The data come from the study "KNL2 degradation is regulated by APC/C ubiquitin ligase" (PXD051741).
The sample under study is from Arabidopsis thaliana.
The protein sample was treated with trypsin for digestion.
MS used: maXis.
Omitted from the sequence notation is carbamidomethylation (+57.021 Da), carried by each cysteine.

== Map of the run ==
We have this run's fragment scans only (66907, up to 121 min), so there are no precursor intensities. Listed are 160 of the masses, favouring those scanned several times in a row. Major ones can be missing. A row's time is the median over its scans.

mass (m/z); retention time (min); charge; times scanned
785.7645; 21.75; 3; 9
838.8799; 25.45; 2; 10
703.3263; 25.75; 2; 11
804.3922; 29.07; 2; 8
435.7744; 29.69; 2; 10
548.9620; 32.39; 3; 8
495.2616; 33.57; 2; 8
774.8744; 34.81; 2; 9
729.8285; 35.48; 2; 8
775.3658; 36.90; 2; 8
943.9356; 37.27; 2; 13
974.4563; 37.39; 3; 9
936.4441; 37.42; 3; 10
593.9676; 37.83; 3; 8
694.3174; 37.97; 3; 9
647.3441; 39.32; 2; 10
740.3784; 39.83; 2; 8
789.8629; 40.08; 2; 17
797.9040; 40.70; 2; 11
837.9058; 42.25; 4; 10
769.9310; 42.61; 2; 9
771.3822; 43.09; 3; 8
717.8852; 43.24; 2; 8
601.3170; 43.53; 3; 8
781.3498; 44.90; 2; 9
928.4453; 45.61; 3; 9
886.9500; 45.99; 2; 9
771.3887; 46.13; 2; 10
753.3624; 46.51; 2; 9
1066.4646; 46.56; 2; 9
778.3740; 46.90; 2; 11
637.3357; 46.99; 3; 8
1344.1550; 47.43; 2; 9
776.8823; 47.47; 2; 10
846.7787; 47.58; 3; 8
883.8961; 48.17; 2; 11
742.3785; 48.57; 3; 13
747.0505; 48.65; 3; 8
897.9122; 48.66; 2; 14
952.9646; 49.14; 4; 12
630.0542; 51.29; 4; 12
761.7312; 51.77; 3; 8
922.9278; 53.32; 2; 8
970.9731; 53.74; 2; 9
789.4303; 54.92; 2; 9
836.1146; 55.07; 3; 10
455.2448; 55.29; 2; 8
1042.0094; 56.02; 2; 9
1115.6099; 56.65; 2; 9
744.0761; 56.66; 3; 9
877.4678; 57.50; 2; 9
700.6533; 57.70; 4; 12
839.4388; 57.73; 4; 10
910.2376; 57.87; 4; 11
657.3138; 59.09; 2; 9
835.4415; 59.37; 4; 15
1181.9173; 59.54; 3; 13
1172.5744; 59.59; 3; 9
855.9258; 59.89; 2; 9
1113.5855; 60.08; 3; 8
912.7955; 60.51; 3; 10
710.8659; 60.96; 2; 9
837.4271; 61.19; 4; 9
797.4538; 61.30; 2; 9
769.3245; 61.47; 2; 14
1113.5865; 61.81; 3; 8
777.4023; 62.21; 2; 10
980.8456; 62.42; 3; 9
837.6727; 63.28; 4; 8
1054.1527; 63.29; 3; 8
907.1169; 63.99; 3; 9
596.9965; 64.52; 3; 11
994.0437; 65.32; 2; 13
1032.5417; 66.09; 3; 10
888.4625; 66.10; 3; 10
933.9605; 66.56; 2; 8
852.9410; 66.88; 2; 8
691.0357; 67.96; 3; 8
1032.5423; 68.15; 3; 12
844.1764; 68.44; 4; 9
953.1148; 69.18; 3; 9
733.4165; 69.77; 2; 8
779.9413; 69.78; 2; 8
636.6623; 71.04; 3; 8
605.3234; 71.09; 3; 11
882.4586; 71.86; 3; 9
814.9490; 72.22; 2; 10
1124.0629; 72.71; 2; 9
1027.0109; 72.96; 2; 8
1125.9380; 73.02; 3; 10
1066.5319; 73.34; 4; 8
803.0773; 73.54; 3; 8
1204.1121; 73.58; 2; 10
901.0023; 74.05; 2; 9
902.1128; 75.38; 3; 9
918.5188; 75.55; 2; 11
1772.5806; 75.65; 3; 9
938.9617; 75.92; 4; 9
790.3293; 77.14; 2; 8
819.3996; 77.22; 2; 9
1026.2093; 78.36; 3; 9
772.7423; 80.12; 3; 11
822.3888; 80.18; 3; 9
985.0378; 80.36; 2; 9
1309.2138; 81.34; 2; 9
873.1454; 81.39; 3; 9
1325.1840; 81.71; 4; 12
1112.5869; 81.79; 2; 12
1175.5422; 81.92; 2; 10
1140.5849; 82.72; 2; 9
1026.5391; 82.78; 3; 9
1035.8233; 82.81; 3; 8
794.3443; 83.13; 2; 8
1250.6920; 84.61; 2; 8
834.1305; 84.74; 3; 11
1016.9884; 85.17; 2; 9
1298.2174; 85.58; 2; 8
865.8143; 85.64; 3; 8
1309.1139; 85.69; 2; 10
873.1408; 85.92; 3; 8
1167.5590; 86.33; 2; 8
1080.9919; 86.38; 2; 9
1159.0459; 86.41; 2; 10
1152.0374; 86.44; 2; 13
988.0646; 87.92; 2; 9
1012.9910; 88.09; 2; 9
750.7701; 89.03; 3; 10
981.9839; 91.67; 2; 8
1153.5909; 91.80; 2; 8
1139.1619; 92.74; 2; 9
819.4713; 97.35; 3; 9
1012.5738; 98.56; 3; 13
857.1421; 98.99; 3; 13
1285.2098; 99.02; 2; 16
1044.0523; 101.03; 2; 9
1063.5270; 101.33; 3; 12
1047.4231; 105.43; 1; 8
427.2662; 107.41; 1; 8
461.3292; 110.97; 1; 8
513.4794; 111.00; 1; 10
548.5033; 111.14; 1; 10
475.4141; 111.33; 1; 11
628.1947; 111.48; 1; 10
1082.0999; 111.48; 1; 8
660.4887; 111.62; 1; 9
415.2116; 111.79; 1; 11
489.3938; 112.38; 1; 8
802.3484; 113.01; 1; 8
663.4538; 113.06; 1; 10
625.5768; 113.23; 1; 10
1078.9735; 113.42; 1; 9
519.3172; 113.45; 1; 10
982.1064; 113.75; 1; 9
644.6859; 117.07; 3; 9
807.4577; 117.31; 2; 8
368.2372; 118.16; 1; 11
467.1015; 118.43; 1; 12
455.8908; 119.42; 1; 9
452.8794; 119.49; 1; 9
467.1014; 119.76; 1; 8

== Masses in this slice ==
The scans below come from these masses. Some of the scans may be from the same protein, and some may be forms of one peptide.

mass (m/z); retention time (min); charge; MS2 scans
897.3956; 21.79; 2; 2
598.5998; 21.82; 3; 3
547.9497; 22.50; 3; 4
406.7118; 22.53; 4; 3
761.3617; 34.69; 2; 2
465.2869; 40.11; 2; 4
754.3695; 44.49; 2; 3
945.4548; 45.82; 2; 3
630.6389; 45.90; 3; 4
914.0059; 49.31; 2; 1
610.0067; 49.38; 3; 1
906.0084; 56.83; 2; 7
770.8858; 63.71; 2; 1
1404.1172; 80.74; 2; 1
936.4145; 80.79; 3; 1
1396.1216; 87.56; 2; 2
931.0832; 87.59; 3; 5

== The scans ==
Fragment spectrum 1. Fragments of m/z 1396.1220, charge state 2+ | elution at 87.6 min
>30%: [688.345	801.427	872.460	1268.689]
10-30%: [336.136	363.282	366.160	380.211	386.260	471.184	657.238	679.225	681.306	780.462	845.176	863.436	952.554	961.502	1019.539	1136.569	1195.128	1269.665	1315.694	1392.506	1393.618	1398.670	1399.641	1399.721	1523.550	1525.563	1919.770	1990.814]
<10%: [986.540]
Putative IDs:
  DQESFDEYYSQMPWLALPFGDPR (possible)
Peak annotations:
688.35  y6
801.43  y7
872.46  y8
1268.69  y11
1399.72  y12
1392.51  b11
1523.55  b12
1919.77  b15
1990.81  b16

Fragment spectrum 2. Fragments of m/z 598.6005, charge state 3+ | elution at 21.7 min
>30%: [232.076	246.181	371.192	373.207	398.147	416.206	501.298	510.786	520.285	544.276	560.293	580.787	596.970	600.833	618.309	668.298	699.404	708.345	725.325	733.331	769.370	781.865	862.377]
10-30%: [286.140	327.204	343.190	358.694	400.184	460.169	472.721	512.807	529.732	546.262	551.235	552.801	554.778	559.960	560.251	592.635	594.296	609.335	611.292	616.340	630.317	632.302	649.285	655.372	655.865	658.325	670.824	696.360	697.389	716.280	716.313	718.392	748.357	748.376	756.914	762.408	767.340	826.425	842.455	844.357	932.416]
Putative IDs:
  CALNEDTKEN[+0.9840]GDEAVK (confident)
Peak annotations:
246.18  y2
618.31  y6
733.33  y7
862.38  y8
546.26  y10^2
668.30  y12^2
725.33  y13^2
781.87  y14^2
232.08  b2
932.42  b8
716.31  y7-NH3
844.36  y8-H2O
460.17  int(NEDT)

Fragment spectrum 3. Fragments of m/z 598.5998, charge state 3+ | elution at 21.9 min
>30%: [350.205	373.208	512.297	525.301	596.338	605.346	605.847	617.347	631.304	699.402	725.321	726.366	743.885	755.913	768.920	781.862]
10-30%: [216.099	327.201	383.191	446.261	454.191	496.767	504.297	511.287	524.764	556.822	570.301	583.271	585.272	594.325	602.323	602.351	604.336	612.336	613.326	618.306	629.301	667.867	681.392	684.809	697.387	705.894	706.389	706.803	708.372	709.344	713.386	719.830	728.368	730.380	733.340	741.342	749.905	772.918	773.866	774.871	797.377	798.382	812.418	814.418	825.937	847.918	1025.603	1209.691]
Same precursor as scan 2 and at about the same time. Recurring here: that scan's y6, y7, y13^2 and y14^2.
Putative IDs:
  CALNEDTKEN[+0.9840]GDEAVK (likely)
Peak annotations:
446.26  y4
618.31  y6
733.34  y7
725.32  y13^2
781.86  y14^2

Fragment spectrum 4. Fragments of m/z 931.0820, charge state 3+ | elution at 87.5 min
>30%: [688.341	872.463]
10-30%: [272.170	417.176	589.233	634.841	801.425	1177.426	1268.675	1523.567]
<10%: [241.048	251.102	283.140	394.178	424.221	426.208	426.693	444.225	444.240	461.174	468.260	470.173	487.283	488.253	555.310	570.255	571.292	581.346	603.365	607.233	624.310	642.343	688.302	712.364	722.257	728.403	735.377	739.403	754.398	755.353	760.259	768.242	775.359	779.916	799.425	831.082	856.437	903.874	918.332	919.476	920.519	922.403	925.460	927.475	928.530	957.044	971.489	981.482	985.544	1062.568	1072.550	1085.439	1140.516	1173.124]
Putative IDs:
  DQESFDEYYSQMPWLALPFGDPR (probable)
Peak annotations:
272.17  y2
444.23  y4
688.34  y6
801.43  y7
872.46  y8
985.54  y9
1268.68  y11
634.84  y11^2
607.23  b5
722.26  b6
1177.43  b9
1523.57  b12
426.21  y4-H2O
589.23  b5-H2O
251.10  int(YS)
417.18  int(PFGD)
468.26  int(PWLA)
581.35  int(PWLAL)

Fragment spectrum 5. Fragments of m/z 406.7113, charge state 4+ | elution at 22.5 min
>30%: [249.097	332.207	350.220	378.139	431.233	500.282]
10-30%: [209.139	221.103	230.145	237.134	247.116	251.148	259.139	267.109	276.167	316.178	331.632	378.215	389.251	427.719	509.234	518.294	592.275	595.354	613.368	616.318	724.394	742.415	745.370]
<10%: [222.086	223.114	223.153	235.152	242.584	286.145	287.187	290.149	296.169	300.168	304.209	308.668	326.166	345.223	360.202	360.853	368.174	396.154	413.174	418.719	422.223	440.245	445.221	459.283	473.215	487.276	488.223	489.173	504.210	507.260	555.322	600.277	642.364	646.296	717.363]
Putative IDs:
  HVLHEEHELE[-18.0106]LTR (likely)
Peak annotations:
276.17  y2
389.25  y3
500.28  y4
613.37  y5
742.42  y6
440.25  y7^2
237.13  b2
350.22  b3
487.28  b4
616.32  b5
308.67  b5^2
745.37  b6
259.14  y2-NH3
595.35  y5-H2O
724.39  y6-H2O
431.23  y7-H2O^2
332.21  b3-H2O
209.14  a2
459.28  a4
249.10  int(HE-H2O)
267.11  int(HE)
378.14  int(HEE-H2O)
396.15  int(HEE)
509.23  int(LHEE)

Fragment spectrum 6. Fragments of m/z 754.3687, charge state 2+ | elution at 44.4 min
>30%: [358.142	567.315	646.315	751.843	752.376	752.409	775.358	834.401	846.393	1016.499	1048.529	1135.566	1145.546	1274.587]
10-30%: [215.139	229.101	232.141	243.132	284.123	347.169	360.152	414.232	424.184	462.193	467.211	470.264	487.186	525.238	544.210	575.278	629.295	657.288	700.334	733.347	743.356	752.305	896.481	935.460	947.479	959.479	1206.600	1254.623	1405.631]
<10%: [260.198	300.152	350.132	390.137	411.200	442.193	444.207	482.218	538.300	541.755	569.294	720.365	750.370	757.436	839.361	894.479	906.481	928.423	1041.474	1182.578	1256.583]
Putative IDs:
  EATASTIDSEGWLK (probable)
Peak annotations:
260.20  y2
834.40  y7
947.48  y8
1048.53  y9
1135.57  y10
1206.60  y11
284.12  b3-H2O
442.19  b5-H2O

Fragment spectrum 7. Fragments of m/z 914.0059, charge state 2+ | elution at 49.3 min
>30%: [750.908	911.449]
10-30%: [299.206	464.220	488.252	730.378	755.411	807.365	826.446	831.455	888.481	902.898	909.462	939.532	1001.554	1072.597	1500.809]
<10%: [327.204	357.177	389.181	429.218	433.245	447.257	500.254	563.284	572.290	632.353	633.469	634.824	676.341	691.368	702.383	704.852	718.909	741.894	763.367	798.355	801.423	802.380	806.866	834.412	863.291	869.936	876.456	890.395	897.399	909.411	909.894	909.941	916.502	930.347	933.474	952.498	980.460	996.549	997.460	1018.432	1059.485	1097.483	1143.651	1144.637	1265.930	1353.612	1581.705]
Putative IDs:
  VGGIPM[+15.9949]LAALGPTGQTVTK (probable)
Peak annotations:
831.46  y8
888.48  y9
1001.55  y10
1072.60  y11
1143.65  y12
702.38  y14^2
1500.81  y15
750.91  y15^2
327.20  b4
755.41  b8
826.45  b9
939.53  b10
996.55  b11
718.91  y15-CH4SO^2
741.89  y15-H2O^2
299.21  a4
429.22  int(PM[+15.9949]LA)
500.25  int(PM[+15.9949]LAA)

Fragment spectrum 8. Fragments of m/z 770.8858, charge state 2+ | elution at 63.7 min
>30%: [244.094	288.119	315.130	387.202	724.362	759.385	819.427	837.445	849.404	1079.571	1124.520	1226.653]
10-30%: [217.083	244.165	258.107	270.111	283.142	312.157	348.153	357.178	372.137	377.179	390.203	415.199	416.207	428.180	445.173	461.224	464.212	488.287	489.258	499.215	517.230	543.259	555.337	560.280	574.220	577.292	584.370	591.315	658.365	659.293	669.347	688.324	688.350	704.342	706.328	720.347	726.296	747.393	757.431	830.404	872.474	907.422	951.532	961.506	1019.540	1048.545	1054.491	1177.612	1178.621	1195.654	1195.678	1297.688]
Putative IDs:
  NEAFELIFISSDR (confident)
Peak annotations:
377.18  y3
464.21  y4
577.29  y5
724.36  y6
837.45  y7
1079.57  y9
1226.65  y10
1297.69  y11
244.09  b2
315.13  b3
819.43  y7-H2O
445.17  b4-NH3
574.22  b5-NH3
390.20  int(FEL)

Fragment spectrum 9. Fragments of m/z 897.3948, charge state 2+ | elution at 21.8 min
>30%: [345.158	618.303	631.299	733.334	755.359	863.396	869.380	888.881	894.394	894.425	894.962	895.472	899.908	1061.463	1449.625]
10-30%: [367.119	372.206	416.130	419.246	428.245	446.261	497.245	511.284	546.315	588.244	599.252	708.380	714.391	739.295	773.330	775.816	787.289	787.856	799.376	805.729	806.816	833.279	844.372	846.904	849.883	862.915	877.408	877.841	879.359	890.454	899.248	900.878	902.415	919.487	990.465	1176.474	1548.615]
Putative IDs:
  CALNEDTKEN[+0.9840]GDEAVK (confident)
Peak annotations:
446.26  y4
618.30  y6
733.33  y7
990.47  y9
1449.63  y13
345.16  b3
588.24  b5
1061.46  b9
1176.47  b10
739.30  b13^2
1548.62  b14
428.25  y4-H2O
844.37  y8-H2O
787.29  b7-NH3
888.88  p-NH3^2

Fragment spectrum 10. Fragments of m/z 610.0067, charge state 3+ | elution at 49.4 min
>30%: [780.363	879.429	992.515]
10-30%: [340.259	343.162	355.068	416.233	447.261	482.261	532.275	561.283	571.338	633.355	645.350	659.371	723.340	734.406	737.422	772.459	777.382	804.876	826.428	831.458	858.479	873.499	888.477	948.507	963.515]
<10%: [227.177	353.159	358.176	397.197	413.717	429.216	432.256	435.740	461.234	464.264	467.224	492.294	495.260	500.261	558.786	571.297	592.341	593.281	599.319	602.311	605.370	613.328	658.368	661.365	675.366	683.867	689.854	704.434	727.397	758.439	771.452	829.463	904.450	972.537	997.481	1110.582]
Putative IDs:
  VGGIPM[+15.9949]LAALGPTGQTVTK via the M+1 peak (probable)
Peak annotations:
633.36  y6
734.41  y7
831.46  y8
416.23  y8^2
888.48  y9
571.30  b6
435.74  y9-H2O^2

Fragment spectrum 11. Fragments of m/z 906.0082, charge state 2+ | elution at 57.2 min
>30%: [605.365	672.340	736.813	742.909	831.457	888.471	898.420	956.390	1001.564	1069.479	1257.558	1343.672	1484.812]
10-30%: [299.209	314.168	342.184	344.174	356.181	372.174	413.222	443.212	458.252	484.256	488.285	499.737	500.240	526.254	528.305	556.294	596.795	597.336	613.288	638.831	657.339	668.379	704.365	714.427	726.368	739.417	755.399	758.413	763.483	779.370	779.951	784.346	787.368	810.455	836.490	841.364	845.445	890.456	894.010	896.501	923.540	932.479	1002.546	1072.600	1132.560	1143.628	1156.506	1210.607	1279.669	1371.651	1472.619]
Relative to scan 7, the neutral mass is about 16.00 Da lighter. Shared peaks include scan 7's y8, y9, y10, y11 and y12. Shifted by that mass, divided by the ion's charge: scan 7's b8 to 739.42, b9 to 810.46, b10 to 923.54, y15 to 1484.81, y15^2 to 742.91.
Putative IDs:
  VGGIPMLAALGPTGQTVTK (probable)
Peak annotations:
831.46  y8
888.47  y9
1001.56  y10
1072.60  y11
1143.63  y12
1484.81  y15
742.91  y15^2
668.38  b7
739.42  b8
810.46  b9
923.54  b10
342.18  int(IPM)
413.22  int(PMLA)
484.26  int(PMLAA)

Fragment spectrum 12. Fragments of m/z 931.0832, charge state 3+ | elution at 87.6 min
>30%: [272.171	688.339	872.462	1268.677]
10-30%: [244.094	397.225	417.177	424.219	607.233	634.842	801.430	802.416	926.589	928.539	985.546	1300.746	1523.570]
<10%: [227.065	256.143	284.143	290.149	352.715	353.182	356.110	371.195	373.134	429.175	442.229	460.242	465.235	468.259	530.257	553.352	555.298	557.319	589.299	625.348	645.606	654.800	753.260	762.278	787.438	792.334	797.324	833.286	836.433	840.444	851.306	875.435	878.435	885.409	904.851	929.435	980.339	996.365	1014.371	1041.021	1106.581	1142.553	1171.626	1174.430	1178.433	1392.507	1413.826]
The same precursor as scan 4 and at about the same time. Recurring here: that scan's b12, y2, y6, y7, y8, y9, y11 and y11^2.
Putative IDs:
  DQESFDEYYSQMPWLALPFGDPR (confident)
Peak annotations:
272.17  y2
688.34  y6
801.43  y7
872.46  y8
985.55  y9
1171.63  y10
1268.68  y11
634.84  y11^2
244.09  b2
373.13  b3
607.23  b5
851.31  b7
1014.37  b8
1392.51  b11
1523.57  b12
227.07  b2-NH3
356.11  b3-NH3
833.29  b7-H2O
996.37  b8-H2O
397.23  int(PWL)
417.18  int(PFGD)
468.26  int(PWLA)

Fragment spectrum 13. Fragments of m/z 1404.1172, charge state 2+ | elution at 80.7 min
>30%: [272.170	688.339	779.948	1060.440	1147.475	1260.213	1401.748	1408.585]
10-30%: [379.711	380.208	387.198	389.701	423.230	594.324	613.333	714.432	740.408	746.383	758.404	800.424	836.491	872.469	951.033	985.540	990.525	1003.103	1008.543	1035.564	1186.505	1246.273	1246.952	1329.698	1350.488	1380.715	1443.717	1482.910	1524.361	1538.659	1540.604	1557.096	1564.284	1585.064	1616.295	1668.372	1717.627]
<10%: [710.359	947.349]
Compared with scan 12, the neutral mass is about 15.99 Da heavier. Recurring here: scan 12's y2, y6, y8 and y9.
Putative IDs:
  DQESFDEYYSQM[+15.9949]PWLALPFGDPR (possible)
Peak annotations:
272.17  y2
387.20  y3
688.34  y6
872.47  y8
985.54  y9

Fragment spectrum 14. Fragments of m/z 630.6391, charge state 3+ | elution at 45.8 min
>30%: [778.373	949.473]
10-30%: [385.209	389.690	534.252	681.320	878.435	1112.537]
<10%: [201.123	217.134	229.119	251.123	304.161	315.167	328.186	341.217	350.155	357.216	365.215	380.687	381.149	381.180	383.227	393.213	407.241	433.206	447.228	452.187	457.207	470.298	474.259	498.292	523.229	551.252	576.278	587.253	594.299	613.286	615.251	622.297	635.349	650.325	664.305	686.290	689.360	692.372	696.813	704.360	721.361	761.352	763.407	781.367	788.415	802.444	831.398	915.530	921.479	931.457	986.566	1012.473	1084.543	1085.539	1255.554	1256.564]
Putative IDs:
  DLVVAHGADAYPFTEER (confident)
Peak annotations:
304.16  y2
433.21  y3
534.25  y4
681.32  y5
778.37  y6
389.69  y6^2
1012.47  y8
1255.55  y11
696.81  y12^2
831.40  y15^2
229.12  b2
328.19  b3
498.29  b5
635.35  b6
692.37  b7
763.41  b8
878.44  b9
949.47  b10
1112.54  b11
761.35  y6-NH3
380.69  y6-H2O^2
381.18  y6-NH3^2
931.46  b10-H2O
201.12  a2
470.30  a5
921.48  a10
1084.54  a11
381.15  int(HGAD)
407.24  int(VVAH)
1085.54  a11 M+1

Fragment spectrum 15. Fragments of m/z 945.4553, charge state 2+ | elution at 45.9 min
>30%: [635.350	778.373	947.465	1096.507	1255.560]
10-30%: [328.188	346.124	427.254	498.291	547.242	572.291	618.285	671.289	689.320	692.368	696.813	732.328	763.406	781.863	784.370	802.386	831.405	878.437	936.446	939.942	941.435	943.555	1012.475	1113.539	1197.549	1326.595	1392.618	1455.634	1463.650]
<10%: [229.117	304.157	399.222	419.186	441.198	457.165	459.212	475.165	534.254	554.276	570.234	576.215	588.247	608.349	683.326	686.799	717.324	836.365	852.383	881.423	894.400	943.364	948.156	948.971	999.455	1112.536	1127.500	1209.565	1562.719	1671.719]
Same neutral mass as scan 14, in a different charge state and at about the same time. The peaks in common include that scan's b11, y2, y4, y6, y8, y11, y12^2 and y15^2.
Putative IDs:
  DLVVAHGADAYPFTEER (confident)
Peak annotations:
304.16  y2
534.25  y4
778.37  y6
941.44  y7
1012.48  y8
1127.50  y9
1255.56  y11
1392.62  y12
696.81  y12^2
1463.65  y13
732.33  y13^2
1562.72  y14
781.86  y14^2
831.41  y15^2
229.12  b2
328.19  b3
427.25  b4
498.29  b5
635.35  b6
692.37  b7
763.41  b8
878.44  b9
1112.54  b11
936.45  p-H2O^2

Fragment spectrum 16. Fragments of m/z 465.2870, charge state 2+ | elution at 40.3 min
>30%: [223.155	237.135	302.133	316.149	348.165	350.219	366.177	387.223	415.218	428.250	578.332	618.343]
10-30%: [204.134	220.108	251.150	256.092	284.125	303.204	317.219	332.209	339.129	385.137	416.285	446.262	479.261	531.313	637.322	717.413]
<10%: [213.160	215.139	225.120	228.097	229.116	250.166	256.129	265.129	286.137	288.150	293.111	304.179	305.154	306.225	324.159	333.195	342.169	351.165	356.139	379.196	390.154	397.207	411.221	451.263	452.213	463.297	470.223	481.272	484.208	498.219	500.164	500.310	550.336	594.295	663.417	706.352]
Putative IDs:
  VLVSDLVGK (probable)
Peak annotations:
204.13  y2
303.20  y3
416.29  y4
531.31  y5
618.34  y6
717.41  y7
213.16  b2

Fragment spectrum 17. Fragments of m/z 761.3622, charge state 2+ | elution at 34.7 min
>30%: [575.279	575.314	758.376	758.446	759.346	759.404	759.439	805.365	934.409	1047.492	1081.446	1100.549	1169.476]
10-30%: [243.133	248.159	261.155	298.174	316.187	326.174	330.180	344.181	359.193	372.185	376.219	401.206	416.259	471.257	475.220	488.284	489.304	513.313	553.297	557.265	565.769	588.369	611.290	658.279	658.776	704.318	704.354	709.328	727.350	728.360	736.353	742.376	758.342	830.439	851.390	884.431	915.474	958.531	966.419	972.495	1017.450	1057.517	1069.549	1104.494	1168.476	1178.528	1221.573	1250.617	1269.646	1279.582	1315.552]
Putative IDs:
  LETMIETEPSESR (confident)
Peak annotations:
575.28  y5
704.32  y6
805.37  y7
934.41  y8
1047.49  y9
1178.53  y10
1279.58  y11
243.13  b2
344.18  b3
475.22  b4
557.27  y5-H2O
316.19  a3

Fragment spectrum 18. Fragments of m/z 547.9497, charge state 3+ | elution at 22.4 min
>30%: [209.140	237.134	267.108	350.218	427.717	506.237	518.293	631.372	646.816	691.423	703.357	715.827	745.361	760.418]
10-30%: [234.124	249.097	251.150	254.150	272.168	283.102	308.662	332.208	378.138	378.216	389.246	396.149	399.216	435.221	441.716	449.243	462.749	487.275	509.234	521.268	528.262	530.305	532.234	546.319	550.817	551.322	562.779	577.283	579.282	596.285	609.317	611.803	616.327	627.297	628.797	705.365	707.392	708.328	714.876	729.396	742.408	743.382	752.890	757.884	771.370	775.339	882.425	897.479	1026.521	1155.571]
Putative IDs:
  HVLHEEHELELTR (confident)
Peak annotations:
389.25  y3
518.29  y4
631.37  y5
760.42  y6
897.48  y7
449.24  y7^2
1026.52  y8
1155.57  y9
646.82  y10^2
703.36  y11^2
752.89  y12^2
237.13  b2
350.22  b3
487.28  b4
616.33  b5
308.66  b5^2
745.36  b6
882.43  b7
441.72  b7^2
506.24  b8^2
562.78  b9^2
627.30  b10^2
742.41  y6-H2O
743.38  y6-NH3
332.21  b3-H2O
209.14  a2
249.10  int(HE-H2O)
251.15  int(LH)
267.11  int(HE)
378.14  int(HEE-H2O)
396.15  int(HEE)
509.23  int(LHEE)

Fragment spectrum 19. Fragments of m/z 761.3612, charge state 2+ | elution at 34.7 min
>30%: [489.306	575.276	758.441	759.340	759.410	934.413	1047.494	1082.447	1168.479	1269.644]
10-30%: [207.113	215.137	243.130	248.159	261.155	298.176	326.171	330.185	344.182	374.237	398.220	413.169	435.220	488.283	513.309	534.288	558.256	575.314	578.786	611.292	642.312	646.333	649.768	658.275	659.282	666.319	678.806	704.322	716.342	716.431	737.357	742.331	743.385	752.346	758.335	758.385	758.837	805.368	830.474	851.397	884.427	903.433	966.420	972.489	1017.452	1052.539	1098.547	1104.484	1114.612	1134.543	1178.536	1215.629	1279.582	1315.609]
The same precursor as scan 17 and at about the same time. Shared peaks include that scan's b3, y5, y6, y7, y8, y9, y10 and y11.
Putative IDs:
  LETMIETEPSESR (confident)
Peak annotations:
575.28  y5
704.32  y6
805.37  y7
934.41  y8
1047.49  y9
1178.54  y10
1279.58  y11
243.13  b2
344.18  b3
558.26  y5-NH3
326.17  b3-H2O
215.14  a2
752.35  p-H2O^2

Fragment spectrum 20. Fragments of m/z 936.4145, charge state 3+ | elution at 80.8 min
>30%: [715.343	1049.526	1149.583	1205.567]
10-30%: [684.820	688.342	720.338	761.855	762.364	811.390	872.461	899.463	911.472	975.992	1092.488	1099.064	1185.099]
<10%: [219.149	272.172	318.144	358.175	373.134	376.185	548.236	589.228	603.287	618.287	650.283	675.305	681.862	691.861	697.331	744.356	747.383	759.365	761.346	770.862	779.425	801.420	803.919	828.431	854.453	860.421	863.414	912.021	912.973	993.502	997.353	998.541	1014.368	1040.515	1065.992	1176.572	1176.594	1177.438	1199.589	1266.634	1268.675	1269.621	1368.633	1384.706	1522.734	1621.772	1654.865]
Relative to scan 12, this peptide measures about 15.99 Da heavier. Shared peaks include that scan's b3, b8, y2, y6, y7, y8 and y11.
Putative IDs:
  DQESFDEYYSQM[+15.9949]PWLALPFGDPR (probable)
Peak annotations:
272.17  y2
688.34  y6
801.42  y7
872.46  y8
1268.68  y11
373.13  b3
1014.37  b8
1177.44  b9
854.45  y8-H2O
1092.49  y18-NH3^2
589.23  b5-H2O
997.35  b8-NH3
Looks chimeric with: FVEGDTITGGDLYATVFENTLMNHLVALPPDAMGK (4+), giving b3 376.19, b5 548.24, y6 618.29, y7 715.34, b7 762.36, y8 828.43, b8 863.41, y9 899.46, b12 1205.57, b13 1368.63

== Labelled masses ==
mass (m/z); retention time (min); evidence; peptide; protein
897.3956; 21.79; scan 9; CALNEDTKEN[+0.9840]GDEAVK; At1g60420
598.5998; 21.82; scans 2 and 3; CALNEDTKEN[+0.9840]GDEAVK; At1g60420
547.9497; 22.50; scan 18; HVLHEEHELELTR; At1g60420
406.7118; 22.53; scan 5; HVLHEEHELE[-18.0106]LTR (uncertain); At1g60420, if the peptide is right
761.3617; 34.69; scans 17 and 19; LETMIETEPSESR; 4CLL2
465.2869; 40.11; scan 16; VLVSDLVGK; At1g60420
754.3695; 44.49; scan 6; EATASTIDSEGWLK; 4CLL2
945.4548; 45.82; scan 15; DLVVAHGADAYPFTEER; At1g60420
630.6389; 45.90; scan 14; DLVVAHGADAYPFTEER; At1g60420
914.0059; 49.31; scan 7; VGGIPM[+15.9949]LAALGPTGQTVTK; At1g60420
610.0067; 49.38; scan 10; VGGIPM[+15.9949]LAALGPTGQTVTK via the M+1 peak; At1g60420
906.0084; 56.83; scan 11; VGGIPMLAALGPTGQTVTK; At1g60420
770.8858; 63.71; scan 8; NEAFELIFISSDR; At1g60420
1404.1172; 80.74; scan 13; DQESFDEYYSQM[+15.9949]PWLALPFGDPR (uncertain); At1g60420, if the peptide is right
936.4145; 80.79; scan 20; DQESFDEYYSQM[+15.9949]PWLALPFGDPR; At1g60420
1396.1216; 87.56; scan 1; DQESFDEYYSQMPWLALPFGDPR (uncertain); At1g60420, if the peptide is right
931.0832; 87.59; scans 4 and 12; DQESFDEYYSQMPWLALPFGDPR; At1g60420

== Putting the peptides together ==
- Scans 2, 4, 7, 8, 9, 10, 11, 12, 14, 15, 16, 18 and 20: 7 peptides of Probable nucleoredoxin 1 (At1g60420, O80763). These scans cover residues 356-364, 396-431, 441-459, 463-479, 500-512 and 543-558 of its 578 residues. Scans 1, 3, 5 and 13 may belong here too.
- Scans 6, 17 and 19: 2 peptides of 4-coumarate--CoA ligase-like 2 (4CLL2, Q84P25). These scans cover residues 193-205 and 429-442 of its 565 residues.